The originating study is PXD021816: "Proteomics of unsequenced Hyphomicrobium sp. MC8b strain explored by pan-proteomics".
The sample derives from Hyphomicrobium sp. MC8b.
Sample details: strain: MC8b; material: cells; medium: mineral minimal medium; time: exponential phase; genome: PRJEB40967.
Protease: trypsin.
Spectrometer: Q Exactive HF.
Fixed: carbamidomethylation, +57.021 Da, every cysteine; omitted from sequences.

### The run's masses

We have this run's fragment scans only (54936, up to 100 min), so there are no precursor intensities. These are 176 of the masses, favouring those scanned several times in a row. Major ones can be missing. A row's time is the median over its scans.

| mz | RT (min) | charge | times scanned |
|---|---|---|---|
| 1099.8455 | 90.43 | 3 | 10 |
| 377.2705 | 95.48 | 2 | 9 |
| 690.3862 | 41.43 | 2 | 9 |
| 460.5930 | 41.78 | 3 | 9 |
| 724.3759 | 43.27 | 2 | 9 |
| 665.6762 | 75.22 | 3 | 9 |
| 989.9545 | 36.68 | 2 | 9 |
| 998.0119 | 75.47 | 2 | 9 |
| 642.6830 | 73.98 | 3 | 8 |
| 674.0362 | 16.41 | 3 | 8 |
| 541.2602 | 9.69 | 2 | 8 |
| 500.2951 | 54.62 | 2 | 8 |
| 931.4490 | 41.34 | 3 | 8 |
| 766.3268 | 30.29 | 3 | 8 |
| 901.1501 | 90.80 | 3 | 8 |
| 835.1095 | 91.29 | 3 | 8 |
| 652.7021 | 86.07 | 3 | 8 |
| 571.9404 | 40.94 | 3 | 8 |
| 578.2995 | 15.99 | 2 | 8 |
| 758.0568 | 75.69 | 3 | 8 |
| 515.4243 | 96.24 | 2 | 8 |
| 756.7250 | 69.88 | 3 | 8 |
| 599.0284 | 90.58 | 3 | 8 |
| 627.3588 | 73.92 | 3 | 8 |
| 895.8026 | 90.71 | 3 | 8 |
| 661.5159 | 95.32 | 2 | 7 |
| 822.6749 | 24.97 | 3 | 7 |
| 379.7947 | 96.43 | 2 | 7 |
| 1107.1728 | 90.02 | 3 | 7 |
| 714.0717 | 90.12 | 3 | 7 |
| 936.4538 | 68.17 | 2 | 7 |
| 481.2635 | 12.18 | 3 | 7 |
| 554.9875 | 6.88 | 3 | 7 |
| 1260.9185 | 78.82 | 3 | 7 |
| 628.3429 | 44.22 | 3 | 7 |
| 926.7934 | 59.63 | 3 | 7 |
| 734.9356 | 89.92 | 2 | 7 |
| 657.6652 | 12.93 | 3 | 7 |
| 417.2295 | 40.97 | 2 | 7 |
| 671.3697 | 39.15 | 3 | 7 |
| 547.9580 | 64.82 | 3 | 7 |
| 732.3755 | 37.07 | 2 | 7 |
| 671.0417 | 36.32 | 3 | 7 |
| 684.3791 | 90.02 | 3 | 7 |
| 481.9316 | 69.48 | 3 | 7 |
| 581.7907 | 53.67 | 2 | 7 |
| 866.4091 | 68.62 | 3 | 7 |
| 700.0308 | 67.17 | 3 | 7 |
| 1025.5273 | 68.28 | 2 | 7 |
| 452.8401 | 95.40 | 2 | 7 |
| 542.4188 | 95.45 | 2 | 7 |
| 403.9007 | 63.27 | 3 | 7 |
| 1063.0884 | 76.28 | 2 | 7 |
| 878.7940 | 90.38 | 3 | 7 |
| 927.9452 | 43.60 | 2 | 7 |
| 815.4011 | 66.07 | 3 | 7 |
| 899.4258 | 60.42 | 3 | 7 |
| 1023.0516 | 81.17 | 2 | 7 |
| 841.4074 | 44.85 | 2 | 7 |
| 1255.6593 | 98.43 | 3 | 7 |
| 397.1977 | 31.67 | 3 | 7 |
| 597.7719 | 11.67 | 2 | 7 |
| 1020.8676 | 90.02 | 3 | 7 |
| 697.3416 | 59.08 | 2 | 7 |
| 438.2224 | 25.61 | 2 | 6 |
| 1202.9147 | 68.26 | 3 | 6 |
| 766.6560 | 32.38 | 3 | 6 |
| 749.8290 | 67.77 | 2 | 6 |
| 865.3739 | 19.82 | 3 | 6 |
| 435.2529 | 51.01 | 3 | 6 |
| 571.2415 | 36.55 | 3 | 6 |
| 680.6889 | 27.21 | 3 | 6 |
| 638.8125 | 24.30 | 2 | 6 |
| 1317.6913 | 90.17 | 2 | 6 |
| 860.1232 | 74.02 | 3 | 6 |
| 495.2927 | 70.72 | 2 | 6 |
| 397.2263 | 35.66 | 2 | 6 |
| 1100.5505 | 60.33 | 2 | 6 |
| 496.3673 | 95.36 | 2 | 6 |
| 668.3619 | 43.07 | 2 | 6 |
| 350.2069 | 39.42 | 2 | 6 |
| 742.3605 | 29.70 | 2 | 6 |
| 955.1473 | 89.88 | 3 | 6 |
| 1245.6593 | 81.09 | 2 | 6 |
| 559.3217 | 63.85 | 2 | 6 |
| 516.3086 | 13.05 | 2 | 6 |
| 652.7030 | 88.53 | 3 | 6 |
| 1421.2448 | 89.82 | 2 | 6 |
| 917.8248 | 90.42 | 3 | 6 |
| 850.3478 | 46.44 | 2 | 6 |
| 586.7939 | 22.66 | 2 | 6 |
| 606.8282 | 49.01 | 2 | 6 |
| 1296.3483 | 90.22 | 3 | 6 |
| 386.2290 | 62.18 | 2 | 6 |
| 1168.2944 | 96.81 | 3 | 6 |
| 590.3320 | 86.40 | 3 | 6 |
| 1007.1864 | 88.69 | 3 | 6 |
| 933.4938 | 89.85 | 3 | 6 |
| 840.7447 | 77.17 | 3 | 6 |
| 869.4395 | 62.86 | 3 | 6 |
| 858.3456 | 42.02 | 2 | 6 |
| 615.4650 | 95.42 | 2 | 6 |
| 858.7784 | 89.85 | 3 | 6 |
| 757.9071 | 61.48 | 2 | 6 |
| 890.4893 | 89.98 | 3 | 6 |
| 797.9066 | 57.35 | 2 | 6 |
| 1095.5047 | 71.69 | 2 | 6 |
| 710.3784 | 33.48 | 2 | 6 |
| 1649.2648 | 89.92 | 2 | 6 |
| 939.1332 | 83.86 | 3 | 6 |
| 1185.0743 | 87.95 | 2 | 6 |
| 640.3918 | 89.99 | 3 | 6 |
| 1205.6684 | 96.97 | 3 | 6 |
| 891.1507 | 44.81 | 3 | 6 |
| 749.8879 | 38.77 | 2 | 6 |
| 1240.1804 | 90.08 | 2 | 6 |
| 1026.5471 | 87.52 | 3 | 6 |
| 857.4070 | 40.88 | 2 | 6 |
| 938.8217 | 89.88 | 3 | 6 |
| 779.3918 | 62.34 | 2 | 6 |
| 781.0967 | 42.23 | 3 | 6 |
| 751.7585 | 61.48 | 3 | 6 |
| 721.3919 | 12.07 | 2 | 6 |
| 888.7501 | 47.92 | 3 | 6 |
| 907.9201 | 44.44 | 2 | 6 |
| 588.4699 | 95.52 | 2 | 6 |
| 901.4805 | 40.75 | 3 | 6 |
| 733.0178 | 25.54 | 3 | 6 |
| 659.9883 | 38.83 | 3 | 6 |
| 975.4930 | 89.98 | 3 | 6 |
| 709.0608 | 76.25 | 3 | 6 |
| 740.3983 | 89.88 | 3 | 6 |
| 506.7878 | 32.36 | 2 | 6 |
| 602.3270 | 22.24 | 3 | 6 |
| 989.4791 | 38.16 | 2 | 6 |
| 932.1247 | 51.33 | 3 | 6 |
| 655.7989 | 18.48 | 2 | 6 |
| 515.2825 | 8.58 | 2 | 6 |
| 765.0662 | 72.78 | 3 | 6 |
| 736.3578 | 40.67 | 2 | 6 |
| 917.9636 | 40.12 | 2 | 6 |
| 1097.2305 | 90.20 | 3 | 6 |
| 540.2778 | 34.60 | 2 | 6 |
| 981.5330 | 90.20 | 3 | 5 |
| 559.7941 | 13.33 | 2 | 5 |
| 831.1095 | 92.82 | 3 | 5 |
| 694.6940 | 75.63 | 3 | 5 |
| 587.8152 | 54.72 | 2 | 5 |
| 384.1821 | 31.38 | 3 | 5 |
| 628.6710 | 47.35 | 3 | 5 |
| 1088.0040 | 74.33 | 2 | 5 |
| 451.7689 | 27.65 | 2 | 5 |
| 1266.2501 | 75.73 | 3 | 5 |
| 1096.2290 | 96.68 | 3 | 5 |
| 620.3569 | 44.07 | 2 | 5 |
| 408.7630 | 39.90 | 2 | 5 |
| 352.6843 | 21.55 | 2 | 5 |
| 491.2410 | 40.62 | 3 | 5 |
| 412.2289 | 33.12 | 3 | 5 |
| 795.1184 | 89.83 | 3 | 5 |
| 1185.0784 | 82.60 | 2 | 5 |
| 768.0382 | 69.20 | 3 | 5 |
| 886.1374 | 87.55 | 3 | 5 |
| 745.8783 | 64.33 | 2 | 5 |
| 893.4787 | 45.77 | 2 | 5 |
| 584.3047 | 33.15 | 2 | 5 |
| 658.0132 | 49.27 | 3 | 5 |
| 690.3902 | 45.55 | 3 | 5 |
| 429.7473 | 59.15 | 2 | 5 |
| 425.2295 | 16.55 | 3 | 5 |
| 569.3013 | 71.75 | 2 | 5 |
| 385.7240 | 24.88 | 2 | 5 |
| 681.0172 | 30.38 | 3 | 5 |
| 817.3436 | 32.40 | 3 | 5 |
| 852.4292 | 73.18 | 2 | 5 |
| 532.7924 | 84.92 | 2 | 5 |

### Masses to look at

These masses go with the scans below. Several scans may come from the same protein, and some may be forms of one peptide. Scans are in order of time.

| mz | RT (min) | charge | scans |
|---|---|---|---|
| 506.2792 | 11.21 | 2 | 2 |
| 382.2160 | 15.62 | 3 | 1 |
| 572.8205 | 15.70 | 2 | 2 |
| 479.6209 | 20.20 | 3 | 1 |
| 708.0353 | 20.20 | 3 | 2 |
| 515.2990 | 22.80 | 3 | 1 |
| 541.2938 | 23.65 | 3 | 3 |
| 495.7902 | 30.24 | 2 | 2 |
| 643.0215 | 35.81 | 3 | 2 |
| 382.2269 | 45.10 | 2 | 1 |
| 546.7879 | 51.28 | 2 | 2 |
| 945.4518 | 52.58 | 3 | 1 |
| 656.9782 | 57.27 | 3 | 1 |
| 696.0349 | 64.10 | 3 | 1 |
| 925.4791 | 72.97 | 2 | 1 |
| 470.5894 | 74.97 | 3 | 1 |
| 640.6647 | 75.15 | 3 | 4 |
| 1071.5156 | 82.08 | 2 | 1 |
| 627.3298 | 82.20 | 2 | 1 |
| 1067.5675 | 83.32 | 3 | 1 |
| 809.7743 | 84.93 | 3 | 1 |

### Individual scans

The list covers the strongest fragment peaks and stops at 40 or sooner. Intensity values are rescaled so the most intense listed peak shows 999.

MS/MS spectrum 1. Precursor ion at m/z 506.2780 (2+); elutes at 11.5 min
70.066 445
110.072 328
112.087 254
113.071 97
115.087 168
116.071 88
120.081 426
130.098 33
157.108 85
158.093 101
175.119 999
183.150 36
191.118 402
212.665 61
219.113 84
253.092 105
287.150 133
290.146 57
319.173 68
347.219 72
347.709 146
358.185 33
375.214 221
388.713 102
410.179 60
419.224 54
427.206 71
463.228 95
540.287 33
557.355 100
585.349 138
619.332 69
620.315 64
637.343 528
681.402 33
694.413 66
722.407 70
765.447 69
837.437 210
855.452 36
Proposed peptide: AFRPLHDR
ID confidence: 99%
Ion assignments:
- 70.066: Imm-P
- 110.072: Imm-H
- 112.087: Imm-R-NH3
- 120.081: Imm-F
- 157.108: y1-H2O
- 158.093: y1-NH3
- 175.119: y1
- 191.118: a2
- 219.113: b2
- 253.092: internal HD
- 290.146: y2
- 319.173: y5 2+
- 347.219: a3
- 358.185: b3-NH3
- 375.214: b3
- 388.713: y6-NH3 2+
- 410.179: y3-NH3
- 419.224: b7 2+
- 427.206: y3
- 463.228: internal PLHD
- 540.287: y4
- 557.355: a5
- 585.349: b5
- 619.332: y5-H2O
- 620.315: y5-NH3
- 637.343: y5
- 694.413: a6
- 722.407: b6
- 837.437: b7

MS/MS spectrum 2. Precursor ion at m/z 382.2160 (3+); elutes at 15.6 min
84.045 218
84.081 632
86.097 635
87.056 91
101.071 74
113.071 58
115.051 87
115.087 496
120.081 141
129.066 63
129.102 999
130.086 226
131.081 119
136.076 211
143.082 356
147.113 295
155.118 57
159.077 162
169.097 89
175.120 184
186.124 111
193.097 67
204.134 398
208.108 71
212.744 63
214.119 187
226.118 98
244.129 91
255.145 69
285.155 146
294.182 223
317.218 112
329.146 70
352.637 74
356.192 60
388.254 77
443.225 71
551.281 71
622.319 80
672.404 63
Proposed peptide: TGADKAAAAAIGK
ID confidence: 99%
Ion assignments:
- 84.081: Imm-K-NH3
- 86.097: Imm-L/I
- 129.102: y1-H2O
- 130.086: y1-NH3
- 131.081: a2
- 147.113: y1
- 159.077: b2
- 186.124: y2-H2O
- 204.134: y2
- 214.119: internal AAA
- 285.155: internal AAAA
- 317.218: y3
- 388.254: y4
- 672.404: y8

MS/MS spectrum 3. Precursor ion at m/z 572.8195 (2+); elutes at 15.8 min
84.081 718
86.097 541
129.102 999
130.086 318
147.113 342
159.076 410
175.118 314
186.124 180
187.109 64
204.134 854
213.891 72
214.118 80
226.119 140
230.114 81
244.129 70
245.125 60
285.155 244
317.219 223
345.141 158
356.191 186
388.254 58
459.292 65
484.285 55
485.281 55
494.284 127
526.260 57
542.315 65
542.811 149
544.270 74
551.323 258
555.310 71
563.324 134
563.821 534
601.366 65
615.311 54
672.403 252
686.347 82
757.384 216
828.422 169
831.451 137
The same neutral mass as scan 2, in a different charge state and at about the same time. The peaks in common include scan 2's b2, y1, y2, y3, y4 and y8.
Proposed peptide: TGADKAAAAAIGK
ID confidence: 99%
Ion assignments:
- 84.081: Imm-K-NH3
- 86.097: Imm-L/I
- 129.102: y1-H2O
- 130.086: y1-NH3
- 147.113: y1
- 159.076: b2
- 186.124: y2-H2O
- 187.109: y2-NH3
- 204.134: y2
- 214.118: internal AAA
- 230.114: b3
- 244.129: internal DK
- 285.155: internal AAAA
- 317.219: y3
- 345.141: b4
- 388.254: y4
- 459.292: y5
- 526.260: b6-H2O
- 544.270: b6
- 563.821: p-H2O 2+
- 601.366: y7
- 615.311: b7
- 672.403: y8
- 686.347: b8
- 757.384: b9
- 828.422: b10

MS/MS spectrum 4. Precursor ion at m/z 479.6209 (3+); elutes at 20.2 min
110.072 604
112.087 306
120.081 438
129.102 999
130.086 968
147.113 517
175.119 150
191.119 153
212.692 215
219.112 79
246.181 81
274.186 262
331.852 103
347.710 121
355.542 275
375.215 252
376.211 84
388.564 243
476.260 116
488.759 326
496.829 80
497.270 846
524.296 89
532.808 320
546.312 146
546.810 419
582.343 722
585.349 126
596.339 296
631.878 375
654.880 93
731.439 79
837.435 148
Against scan 1, this peptide measures about 425.30 Da heavier. Shared peaks include that scan's b2, b3, b5 and b7.
Proposed peptide: AFRPLHDRVVVK
ID confidence: 99%
Ion assignments:
- 110.072: Imm-H
- 112.087: Imm-R-NH3
- 120.081: Imm-F
- 129.102: y1-H2O
- 130.086: y1-NH3
- 147.113: y1
- 191.119: a2
- 219.112: b2
- 246.181: y2
- 375.215: b3
- 488.759: b8-NH3 2+
- 497.270: b8 2+
- 546.810: b9 2+
- 585.349: b5
- 596.339: b10 2+
- 837.435: b7

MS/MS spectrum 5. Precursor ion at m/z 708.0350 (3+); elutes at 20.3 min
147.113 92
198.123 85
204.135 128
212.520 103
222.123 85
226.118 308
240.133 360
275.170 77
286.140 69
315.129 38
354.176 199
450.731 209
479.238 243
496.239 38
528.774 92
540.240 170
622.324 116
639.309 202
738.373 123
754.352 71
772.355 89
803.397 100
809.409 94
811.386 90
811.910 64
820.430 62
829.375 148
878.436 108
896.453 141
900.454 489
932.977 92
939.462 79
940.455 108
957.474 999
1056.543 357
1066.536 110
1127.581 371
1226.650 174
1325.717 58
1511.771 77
Proposed peptide: EKPQQGEVVAVGPGARDEAGK
ID confidence: 99%
Ion assignments:
- 147.113: y1
- 198.123: internal PQ-CO
- 204.135: y2
- 226.118: internal PQ
- 240.133: b2-H2O
- 275.170: y3
- 286.140: internal GEV
- 315.129: internal QGE
- 354.176: internal PQQ
- 450.731: y9 2+
- 479.238: y10 2+
- 528.774: y11 2+
- 540.240: internal PQQGE
- 622.324: y19 3+
- 639.309: internal PQQGEV
- 803.397: y8
- 811.910: y17-NH3 2+
- 820.430: y17 2+
- 878.436: b8-H2O
- 896.453: b8
- 900.454: y9
- 932.977: y19 2+
- 939.462: y10-H2O
- 940.455: y10-NH3
- 957.474: y10
- 1056.543: y11
- 1127.581: y12
- 1226.650: y13
- 1325.717: y14
- 1511.771: y16

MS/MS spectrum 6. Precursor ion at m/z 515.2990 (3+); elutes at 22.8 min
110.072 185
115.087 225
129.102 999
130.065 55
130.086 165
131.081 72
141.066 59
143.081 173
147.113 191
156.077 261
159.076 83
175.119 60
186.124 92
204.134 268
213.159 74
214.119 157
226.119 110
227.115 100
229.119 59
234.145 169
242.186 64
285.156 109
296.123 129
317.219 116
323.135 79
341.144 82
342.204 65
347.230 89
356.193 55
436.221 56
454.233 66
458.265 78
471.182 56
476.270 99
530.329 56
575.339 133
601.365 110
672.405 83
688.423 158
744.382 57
Proposed peptide: GSLK[+14.0157]TGADKAAAAAIGK
ID confidence: 30%
Other possibilities: GSLKTGAD[+14.0157]KAAAAAIGK, probability 30%
Ion assignments (best match):
- 129.102: y1-H2O
- 130.086: y1-NH3
- 147.113: y1
- 186.124: y2-H2O
- 204.134: y2
- 214.119: internal AAA
- 285.156: internal AAAA
- 317.219: y3
- 458.265: y10 2+
- 530.329: y6
- 601.365: y7
- 672.405: y8
- 744.382: b8

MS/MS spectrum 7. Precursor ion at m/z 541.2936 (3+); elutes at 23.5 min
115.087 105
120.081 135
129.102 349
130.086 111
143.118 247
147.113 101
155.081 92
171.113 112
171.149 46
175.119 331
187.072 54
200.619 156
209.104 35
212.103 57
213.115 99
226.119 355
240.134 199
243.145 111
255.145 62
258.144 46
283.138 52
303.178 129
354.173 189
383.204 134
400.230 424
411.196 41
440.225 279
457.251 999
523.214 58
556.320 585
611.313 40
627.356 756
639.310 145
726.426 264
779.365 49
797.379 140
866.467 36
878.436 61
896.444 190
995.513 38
Relative to scan 5, the neutral mass is about 500.22 Da lighter. Recurring here: scan 5's b8. Shifted by that mass, divided by the ion's charge: that scan's y8 to 303.178 (y3 here), y9 to 400.230 (y4 here), y9 2+ to 200.619 (y4 2+ here), y10 to 457.251 (y5 here), y11 to 556.320 (y6 here).
Proposed peptide: EKPQQGEVVAVGPGAR
ID confidence: 99%
Ion assignments:
- 143.118: internal VA-CO
- 155.081: internal GP
- 171.113: internal VA
- 175.119: y1
- 187.072: internal GE
- 200.619: y4 2+
- 212.103: internal GPG
- 226.119: internal PQ
- 240.134: b2-H2O
- 258.144: b2
- 283.138: internal GPGA
- 303.178: y3
- 383.204: y4-NH3
- 400.230: y4
- 411.196: internal PQQG
- 440.225: y5-NH3
- 457.251: y5
- 556.320: y6
- 611.313: b5
- 627.356: y7
- 639.310: internal PQQGEV
- 726.426: y8
- 779.365: b7-H2O
- 797.379: b7
- 878.436: b8-H2O
- 896.444: b8
- 995.513: b9

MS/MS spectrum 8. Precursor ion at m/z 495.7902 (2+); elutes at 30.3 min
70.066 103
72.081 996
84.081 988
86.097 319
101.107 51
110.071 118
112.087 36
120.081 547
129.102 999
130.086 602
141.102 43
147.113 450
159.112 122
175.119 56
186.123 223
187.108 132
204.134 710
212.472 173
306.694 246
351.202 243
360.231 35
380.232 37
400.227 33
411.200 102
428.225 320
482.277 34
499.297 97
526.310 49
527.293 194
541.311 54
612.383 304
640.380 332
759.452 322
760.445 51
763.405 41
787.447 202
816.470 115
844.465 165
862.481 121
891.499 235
Proposed peptide: VGDRVLFGK
ID confidence: 99%
Ion assignments:
- 72.081: Imm-V
- 84.081: Imm-K-NH3
- 86.097: Imm-L/I
- 101.107: Imm-K
- 112.087: Imm-R-NH3
- 120.081: Imm-F
- 129.102: a2
- 130.086: y1-NH3
- 147.113: y1
- 186.123: y2-H2O
- 187.108: y2-NH3
- 204.134: y2
- 351.202: y3
- 360.231: y6 2+
- 400.227: a4
- 411.200: b4-NH3
- 428.225: b4
- 499.297: a5
- 527.293: b5
- 612.383: a6
- 640.380: b6
- 759.452: a7
- 787.447: b7
- 816.470: y7-H2O
- 844.465: b8
- 891.499: y8

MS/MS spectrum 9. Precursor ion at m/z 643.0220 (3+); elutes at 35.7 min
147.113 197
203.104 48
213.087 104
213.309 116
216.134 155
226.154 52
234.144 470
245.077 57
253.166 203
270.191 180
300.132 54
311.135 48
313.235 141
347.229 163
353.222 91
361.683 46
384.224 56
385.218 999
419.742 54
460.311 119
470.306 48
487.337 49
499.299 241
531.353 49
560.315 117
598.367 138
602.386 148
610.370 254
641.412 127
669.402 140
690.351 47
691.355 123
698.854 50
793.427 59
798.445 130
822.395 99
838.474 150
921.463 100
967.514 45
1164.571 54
Proposed peptide: IRDPKLDETEQAAIISK
ID confidence: 99%
Ion assignments:
- 147.113: y1
- 213.087: internal DP
- 216.134: y2-H2O
- 226.154: internal PK
- 234.144: y2
- 245.077: internal DE
- 253.166: b2-NH3
- 270.191: b2
- 347.229: y3
- 353.222: b6-H2O 2+
- 384.224: internal QAAI
- 385.218: b3
- 419.742: b7 2+
- 460.311: y4
- 531.353: y5
- 602.386: y6
- 610.370: b5
- 698.854: b12 2+
- 838.474: b7
- 967.514: b8

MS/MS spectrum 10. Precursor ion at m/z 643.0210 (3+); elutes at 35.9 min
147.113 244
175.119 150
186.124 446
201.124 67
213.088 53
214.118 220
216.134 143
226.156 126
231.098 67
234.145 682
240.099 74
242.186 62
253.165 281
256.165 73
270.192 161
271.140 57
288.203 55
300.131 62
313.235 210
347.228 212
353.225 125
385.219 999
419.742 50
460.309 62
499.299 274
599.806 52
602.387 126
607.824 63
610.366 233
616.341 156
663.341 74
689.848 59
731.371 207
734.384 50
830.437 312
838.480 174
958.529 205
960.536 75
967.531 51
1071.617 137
Same precursor as scan 9 and at about the same time. Shared peaks include that scan's b7, b7 2+, b8, y1, y2, y3, y4 and y6.
Proposed peptide: IRDPKLDETEQAAIISK
ID confidence: 99%
Ion assignments:
- 147.113: y1
- 201.124: internal IS
- 213.088: internal DP
- 216.134: y2-H2O
- 226.156: internal PK
- 231.098: internal ET
- 234.145: y2
- 242.186: internal KL
- 253.165: b2-NH3
- 256.165: internal AAI
- 270.192: b2
- 271.140: internal QAA
- 347.228: y3
- 353.225: b6-H2O 2+
- 385.219: b3
- 419.742: b7 2+
- 460.309: y4
- 602.387: y6
- 610.366: b5
- 663.341: b11 2+
- 689.848: b12-H2O 2+
- 734.384: b13 2+
- 838.480: b7
- 960.536: y9
- 967.531: b8

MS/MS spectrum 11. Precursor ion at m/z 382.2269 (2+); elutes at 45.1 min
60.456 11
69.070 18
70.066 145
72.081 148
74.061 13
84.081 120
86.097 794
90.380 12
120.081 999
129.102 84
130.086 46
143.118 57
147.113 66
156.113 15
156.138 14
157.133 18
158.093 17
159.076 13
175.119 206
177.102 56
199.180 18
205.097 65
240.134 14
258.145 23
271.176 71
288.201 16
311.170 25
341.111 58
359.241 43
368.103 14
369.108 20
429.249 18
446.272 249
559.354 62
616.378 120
Proposed peptide: FGISAIR
ID confidence: 50%
Other possibilities: FGLSALR, probability 50%
Ion assignments (best match):
- 86.097: Imm-L/I
- 120.081: Imm-F
- 158.093: y1-NH3
- 159.076: internal SA
- 175.119: y1
- 177.102: a2
- 205.097: b2
- 240.134: internal GIS-H2O
- 258.145: internal GIS
- 271.176: y2-NH3
- 288.201: y2
- 359.241: y3
- 429.249: y4-NH3
- 446.272: y4
- 559.354: y5
- 616.378: y6

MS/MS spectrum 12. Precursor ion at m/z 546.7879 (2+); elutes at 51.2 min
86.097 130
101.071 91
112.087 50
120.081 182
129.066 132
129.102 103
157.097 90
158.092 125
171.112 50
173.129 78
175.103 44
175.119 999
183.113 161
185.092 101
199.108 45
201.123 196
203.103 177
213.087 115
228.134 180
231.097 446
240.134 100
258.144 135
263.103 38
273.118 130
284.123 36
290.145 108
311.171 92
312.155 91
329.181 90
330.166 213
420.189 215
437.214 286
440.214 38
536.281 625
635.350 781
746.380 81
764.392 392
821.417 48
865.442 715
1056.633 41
Proposed peptide: AGVTEVVFDR
ID confidence: 99%
Ion assignments:
- 101.071: a2
- 112.087: Imm-R-NH3
- 120.081: Imm-F
- 129.066: b2
- 129.102: internal GV-CO
- 157.097: internal GV
- 158.092: y1-NH3
- 173.129: internal VT-CO
- 175.119: y1
- 183.113: internal VT-H2O
- 201.123: internal VT
- 203.103: internal TE-CO
- 213.087: internal TE-H2O
- 228.134: b3
- 231.097: internal TE
- 240.134: internal GVT-H2O
- 258.144: internal GVT
- 263.103: internal FD
- 273.118: y2-NH3
- 290.145: y2
- 311.171: b4-H2O
- 312.155: internal VTE-H2O
- 329.181: b4
- 330.166: internal VTE
- 420.189: y3-NH3
- 437.214: y3
- 440.214: b5-H2O
- 536.281: y4
- 635.350: y5
- 746.380: y6-H2O
- 764.392: y6
- 865.442: y7

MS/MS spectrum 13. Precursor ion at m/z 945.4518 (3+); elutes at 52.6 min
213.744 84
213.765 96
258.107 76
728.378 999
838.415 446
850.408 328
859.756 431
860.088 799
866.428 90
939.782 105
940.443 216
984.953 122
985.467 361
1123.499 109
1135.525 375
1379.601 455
Proposed peptide: AADAMVHR[+14.0157]GPDEDGYLQRPGFGFASR
ID confidence: 30%
Other possibilities: AAD[+14.0157]AMVHRGPDEDGYLQRPGFGFASR, probability 5%
Ion assignments (best match):
- 258.107: b3
- 728.378: y13 2+
- 838.415: y8
- 850.408: y15 2+
- 866.428: b8
- 939.782: p-NH3 3+
- 984.953: y18 2+
- 1135.525: b11
- 1379.601: b13

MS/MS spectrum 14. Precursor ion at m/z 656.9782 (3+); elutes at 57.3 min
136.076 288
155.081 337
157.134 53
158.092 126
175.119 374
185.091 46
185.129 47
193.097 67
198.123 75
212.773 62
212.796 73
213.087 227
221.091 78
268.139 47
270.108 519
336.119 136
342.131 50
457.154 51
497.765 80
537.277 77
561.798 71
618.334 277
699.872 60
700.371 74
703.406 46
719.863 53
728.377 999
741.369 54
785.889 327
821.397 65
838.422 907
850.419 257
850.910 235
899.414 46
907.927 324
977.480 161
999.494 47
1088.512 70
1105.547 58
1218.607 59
Proposed peptide: GPDEDGYLQRPGFGFASR
ID confidence: 99%
Ion assignments:
- 136.076: Imm-Y
- 155.081: b2
- 158.092: y1-NH3
- 175.119: y1
- 185.091: internal PD-CO
- 193.097: internal GY-CO
- 213.087: internal PD
- 221.091: internal GY
- 270.108: b3
- 336.119: internal DGY
- 342.131: internal PDE
- 457.154: internal PDED
- 497.765: y9 2+
- 537.277: y5
- 561.798: y10 2+
- 618.334: y11 2+
- 699.872: y12 2+
- 700.371: y12 2+ M+1
- 719.863: y13-NH3 2+
- 728.377: y13 2+
- 741.369: y7
- 785.889: y14 2+
- 821.397: y8-NH3
- 838.422: y8
- 850.419: y15 2+
- 899.414: y16-NH3 2+
- 907.927: y16 2+
- 1105.547: y10-NH3

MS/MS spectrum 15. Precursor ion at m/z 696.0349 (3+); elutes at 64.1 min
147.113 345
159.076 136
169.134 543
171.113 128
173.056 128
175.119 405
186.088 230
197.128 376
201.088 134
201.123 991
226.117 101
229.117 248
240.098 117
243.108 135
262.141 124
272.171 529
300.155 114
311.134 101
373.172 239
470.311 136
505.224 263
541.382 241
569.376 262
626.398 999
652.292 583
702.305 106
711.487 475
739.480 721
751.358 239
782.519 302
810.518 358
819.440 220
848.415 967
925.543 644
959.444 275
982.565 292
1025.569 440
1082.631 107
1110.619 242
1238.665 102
Proposed peptide: RLSIVGLADGQQPVFNEDK
ID confidence: 99%
Ion assignments:
- 147.113: y1
- 169.134: internal PV-CO
- 171.113: internal GL
- 173.056: internal DG
- 186.088: internal GQ
- 197.128: internal PV
- 201.123: internal LS
- 226.117: internal QP
- 262.141: y2
- 300.155: internal LAD
- 373.172: y3-H2O
- 470.311: b4
- 505.224: y4
- 541.382: a5
- 569.376: b5
- 626.398: b6
- 652.292: y5
- 702.305: internal PVFNED
- 711.487: a7
- 739.480: b7
- 751.358: y6
- 782.519: a8
- 810.518: b8
- 848.415: y7
- 925.543: b9
- 959.444: y8-NH3
- 982.565: b10
- 1082.631: a11
- 1110.619: b11

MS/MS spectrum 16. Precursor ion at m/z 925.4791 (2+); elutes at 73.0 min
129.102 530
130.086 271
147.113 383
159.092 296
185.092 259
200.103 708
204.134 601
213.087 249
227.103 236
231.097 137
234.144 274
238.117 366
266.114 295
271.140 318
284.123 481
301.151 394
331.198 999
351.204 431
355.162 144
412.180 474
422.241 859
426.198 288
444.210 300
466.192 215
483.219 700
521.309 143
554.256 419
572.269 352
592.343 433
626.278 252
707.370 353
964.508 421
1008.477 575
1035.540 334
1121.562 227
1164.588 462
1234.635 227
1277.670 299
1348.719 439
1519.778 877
Proposed peptide: no peptide assigned

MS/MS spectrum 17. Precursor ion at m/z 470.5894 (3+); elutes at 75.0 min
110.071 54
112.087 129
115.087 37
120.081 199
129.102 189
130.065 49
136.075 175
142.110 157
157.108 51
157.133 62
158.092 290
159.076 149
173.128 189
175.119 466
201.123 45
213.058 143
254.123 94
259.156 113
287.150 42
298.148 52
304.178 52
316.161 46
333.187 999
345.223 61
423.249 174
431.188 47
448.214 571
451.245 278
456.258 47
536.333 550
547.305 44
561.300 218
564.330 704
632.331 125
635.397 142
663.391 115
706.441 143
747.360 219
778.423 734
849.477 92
Proposed peptide: RFFLVDALDGTR
ID confidence: 99%
Ion assignments:
- 112.087: Imm-R-NH3
- 120.081: Imm-F
- 157.108: y1-H2O
- 158.092: y1-NH3
- 159.076: internal GT
- 175.119: y1
- 287.150: b2-NH3
- 304.178: b2
- 316.161: y3-NH3
- 333.187: y3
- 423.249: a3
- 431.188: y4-NH3
- 448.214: y4
- 451.245: b3
- 536.333: a4
- 547.305: b4-NH3
- 561.300: y5
- 564.330: b4
- 632.331: y6
- 635.397: a5
- 663.391: b5
- 747.360: y7
- 778.423: b6

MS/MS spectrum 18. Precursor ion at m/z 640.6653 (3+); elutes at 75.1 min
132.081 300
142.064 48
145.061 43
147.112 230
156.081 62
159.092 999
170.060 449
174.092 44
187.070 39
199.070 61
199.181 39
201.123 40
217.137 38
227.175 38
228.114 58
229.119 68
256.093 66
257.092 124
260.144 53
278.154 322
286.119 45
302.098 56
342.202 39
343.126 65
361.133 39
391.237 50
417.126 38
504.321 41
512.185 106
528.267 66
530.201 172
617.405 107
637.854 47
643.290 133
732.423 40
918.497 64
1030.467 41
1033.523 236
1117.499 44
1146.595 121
Proposed peptide: WSGSEVKIDGEDLLIMK
ID confidence: 99%
Ion assignments:
- 145.061: internal SG
- 147.112: y1
- 159.092: Imm-W
- 187.070: internal GE
- 199.181: internal LL-CO
- 201.123: internal EV-CO
- 227.175: internal LL
- 229.119: internal EV
- 260.144: y2-H2O
- 278.154: y2
- 302.098: internal DGE
- 342.202: internal DLL
- 361.133: internal SGSE
- 391.237: y3
- 417.126: internal DGED
- 504.321: y4
- 617.405: y5
- 637.854: y11 2+
- 643.290: b12-H2O 2+
- 918.497: y8
- 1033.523: y9
- 1146.595: y10

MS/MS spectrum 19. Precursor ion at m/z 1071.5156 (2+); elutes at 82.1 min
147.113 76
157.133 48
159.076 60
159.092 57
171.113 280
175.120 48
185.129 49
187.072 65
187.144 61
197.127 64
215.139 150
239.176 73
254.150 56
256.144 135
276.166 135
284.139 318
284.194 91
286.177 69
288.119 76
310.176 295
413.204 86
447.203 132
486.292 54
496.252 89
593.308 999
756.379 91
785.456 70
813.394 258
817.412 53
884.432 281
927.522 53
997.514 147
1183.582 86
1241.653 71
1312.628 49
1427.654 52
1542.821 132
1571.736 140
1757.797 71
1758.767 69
Proposed peptide: VALTGEGSDEWLAGYPWYK
ID confidence: 99%
Ion assignments:
- 147.113: y1
- 157.133: internal AL-CO
- 159.076: internal TG
- 159.092: Imm-W
- 171.113: b2
- 185.129: internal AL
- 187.072: internal GE
- 187.144: internal LT-CO
- 197.127: internal LT-H2O
- 215.139: internal LT
- 256.144: internal PW-CO
- 284.139: internal PW
- 284.194: b3
- 286.177: internal ALT
- 288.119: internal TGE
- 310.176: y2
- 447.203: internal YPW
- 496.252: y3
- 593.308: y4
- 756.379: y5
- 813.394: y6
- 884.432: y7
- 997.514: y8
- 1183.582: y9
- 1312.628: y10
- 1427.654: y11
- 1571.736: y13
- 1757.797: y15

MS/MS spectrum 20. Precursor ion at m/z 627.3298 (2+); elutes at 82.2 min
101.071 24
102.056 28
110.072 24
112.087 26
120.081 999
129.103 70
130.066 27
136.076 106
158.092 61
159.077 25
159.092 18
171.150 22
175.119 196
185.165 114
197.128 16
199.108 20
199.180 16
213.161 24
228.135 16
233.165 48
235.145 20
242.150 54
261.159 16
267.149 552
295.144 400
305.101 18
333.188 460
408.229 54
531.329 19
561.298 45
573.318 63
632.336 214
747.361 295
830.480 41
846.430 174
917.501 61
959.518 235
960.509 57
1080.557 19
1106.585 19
Compared with scan 17, this peptide measures about 156.10 Da lighter. The peaks in common include scan 17's y1, y3, y5, y6 and y7. Moved by the same mass: that scan's b3 to 295.144 (b2 here), b4 to 408.229 (b3 here).
Proposed peptide: FFLVDALDGTR
ID confidence: 99%
Ion assignments:
- 112.087: Imm-R-NH3
- 120.081: Imm-F
- 158.092: y1-NH3
- 159.077: internal GT
- 175.119: y1
- 185.165: internal LV-CO
- 213.161: internal LV
- 233.165: internal FL-CO
- 261.159: internal FL
- 267.149: a2
- 295.144: b2
- 333.188: y3
- 408.229: b3
- 561.298: y5
- 632.336: y6
- 747.361: y7
- 846.430: y8
- 959.518: y9
- 1106.585: y10

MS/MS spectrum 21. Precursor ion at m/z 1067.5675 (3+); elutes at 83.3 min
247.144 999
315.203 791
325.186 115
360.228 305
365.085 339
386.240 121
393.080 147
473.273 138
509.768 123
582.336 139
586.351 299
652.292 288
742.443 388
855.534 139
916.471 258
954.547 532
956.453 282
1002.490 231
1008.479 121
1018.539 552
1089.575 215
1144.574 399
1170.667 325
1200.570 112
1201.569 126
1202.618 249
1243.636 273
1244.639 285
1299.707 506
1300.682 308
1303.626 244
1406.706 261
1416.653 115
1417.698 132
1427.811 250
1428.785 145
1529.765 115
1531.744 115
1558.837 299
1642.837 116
Proposed peptide: WSGSEVKIDGEDLLIMKESDILGVLSAPAK
ID confidence: 90%
Ion assignments:
- 315.203: y3
- 386.240: y4
- 473.273: y5
- 586.351: y6
- 652.292: b12 2+
- 742.443: y8
- 855.534: y9
- 1002.490: b9
- 1170.667: y12
- 1299.707: y13
- 1416.653: b13
- 1427.811: y14
- 1529.765: b14
- 1558.837: y15
- 1642.837: b15

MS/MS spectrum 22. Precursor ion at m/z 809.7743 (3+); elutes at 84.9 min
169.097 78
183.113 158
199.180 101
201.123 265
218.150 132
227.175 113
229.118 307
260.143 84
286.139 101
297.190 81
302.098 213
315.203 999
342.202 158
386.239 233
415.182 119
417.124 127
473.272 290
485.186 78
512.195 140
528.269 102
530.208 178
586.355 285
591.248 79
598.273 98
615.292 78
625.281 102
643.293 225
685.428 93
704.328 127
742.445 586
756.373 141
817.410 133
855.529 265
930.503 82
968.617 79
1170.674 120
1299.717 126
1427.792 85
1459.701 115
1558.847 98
Compared with scan 21, the neutral mass is about 773.38 Da lighter. Recurring here: scan 21's y4, y5, y6, y8, y9, y12, y13 and y15. Shifted by that mass: that scan's b9 to 229.118 (b2 here), b14 to 756.373 (b7 here).
Proposed peptide: IDGEDLLIMKESDILGVLSAPAK
ID confidence: 99%
Ion assignments:
- 169.097: internal AP
- 199.180: internal LL-CO
- 201.123: a2
- 218.150: y2
- 227.175: internal LL
- 229.118: b2
- 260.143: internal MK
- 286.139: b3
- 297.190: y3-H2O
- 302.098: internal DGE
- 315.203: y3
- 342.202: internal DLL
- 386.239: y4
- 415.182: b4
- 417.124: internal DGED
- 473.272: y5
- 512.195: b5-H2O
- 530.208: b5
- 586.355: y6
- 625.281: b6-H2O
- 643.293: b6
- 685.428: y7
- 742.445: y8
- 756.373: b7
- 855.529: y9
- 968.617: y10
- 1170.674: y12
- 1299.717: y13
- 1459.701: b13
- 1558.847: y15

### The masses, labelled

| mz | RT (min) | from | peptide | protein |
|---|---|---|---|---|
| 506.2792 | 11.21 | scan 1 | AFRPLHDR | a variant or close relative of groES |
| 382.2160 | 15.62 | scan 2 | TGADKAAAAAIGK | rplR |
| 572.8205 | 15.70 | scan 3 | TGADKAAAAAIGK | rplR |
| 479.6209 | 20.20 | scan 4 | AFRPLHDRVVVK | a variant or close relative of groES |
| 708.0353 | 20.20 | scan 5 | EKPQQGEVVAVGPGARDEAGK | groES |
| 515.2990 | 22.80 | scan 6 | GSLK[+14.0157]TGADKAAAAAIGK (only a guess) | rplR, if the peptide is right |
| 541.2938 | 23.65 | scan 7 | EKPQQGEVVAVGPGAR | groES |
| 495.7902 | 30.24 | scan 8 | VGDRVLFGK | groES |
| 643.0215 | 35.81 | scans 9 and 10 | IRDPKLDETEQAAIISK | asparagine synthase (glutamine-hydrolyzing) (A0A1I7N325) |
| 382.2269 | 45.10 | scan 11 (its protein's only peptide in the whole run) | FGISAIR (I or L uncertain) | DUF374 domain-containing protein (A0A1I7MWV6) (rests on one peptide) |
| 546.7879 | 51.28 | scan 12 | AGVTEVVFDR | rplR |
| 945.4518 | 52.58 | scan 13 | AADAMVHR[+14.0157]GPDEDGYLQRPGFGFASR (only a guess) | asparagine synthase (glutamine-hydrolyzing) (A0A1I7N325), if the peptide is right |
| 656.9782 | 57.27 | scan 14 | GPDEDGYLQRPGFGFASR | asparagine synthase (glutamine-hydrolyzing) (A0A1I7N325) |
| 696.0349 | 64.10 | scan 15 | RLSIVGLADGQQPVFNEDK | asparagine synthase (glutamine-hydrolyzing) (A0A1I7N325) |
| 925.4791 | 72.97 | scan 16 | unknown | - |
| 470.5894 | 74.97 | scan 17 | RFFLVDALDGTR | cysQ |
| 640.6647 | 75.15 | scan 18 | WSGSEVKIDGEDLLIMK | groES |
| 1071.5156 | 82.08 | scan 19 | VALTGEGSDEWLAGYPWYK | asparagine synthase (glutamine-hydrolyzing) (A0A1I7N325) |
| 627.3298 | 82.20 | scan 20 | FFLVDALDGTR | cysQ |
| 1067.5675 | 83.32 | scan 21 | WSGSEVKIDGEDLLIMKESDILGVLSAPAK | groES |
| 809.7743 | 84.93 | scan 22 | IDGEDLLIMKESDILGVLSAPAK | groES |

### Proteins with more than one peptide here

- Scans 1, 4, 5, 7, 8, 18, 21 and 22: 8 peptides of Co-chaperonin GroES (groES, A0A1I7MY54, Hyphomicrobium facile) or of its close relatives.
- Scans 2, 3 and 12: 2 peptides of Large ribosomal subunit protein uL18 (rplR, A0A1I7NCS4, Hyphomicrobium facile). These scans cover residues 67-79 and 88-97 of its 120 residues. Scan 6 may belong here too.
- Scans 9, 10, 14, 15 and 19: 4 peptides of asparagine synthase (glutamine-hydrolyzing) (SAMN04488557_1160, A0A1I7N325, Hyphomicrobium facile). These scans cover residues 32-68, 304-320 and 373-391 of its 679 residues. Scan 13 may belong here too.
- Scans 17 and 20: 2 peptides of 3'(2'),5'-bisphosphate nucleotidase CysQ (cysQ, A0A1I7NJ92, Hyphomicrobium facile). These scans cover residues 87-98 of its 284 residues.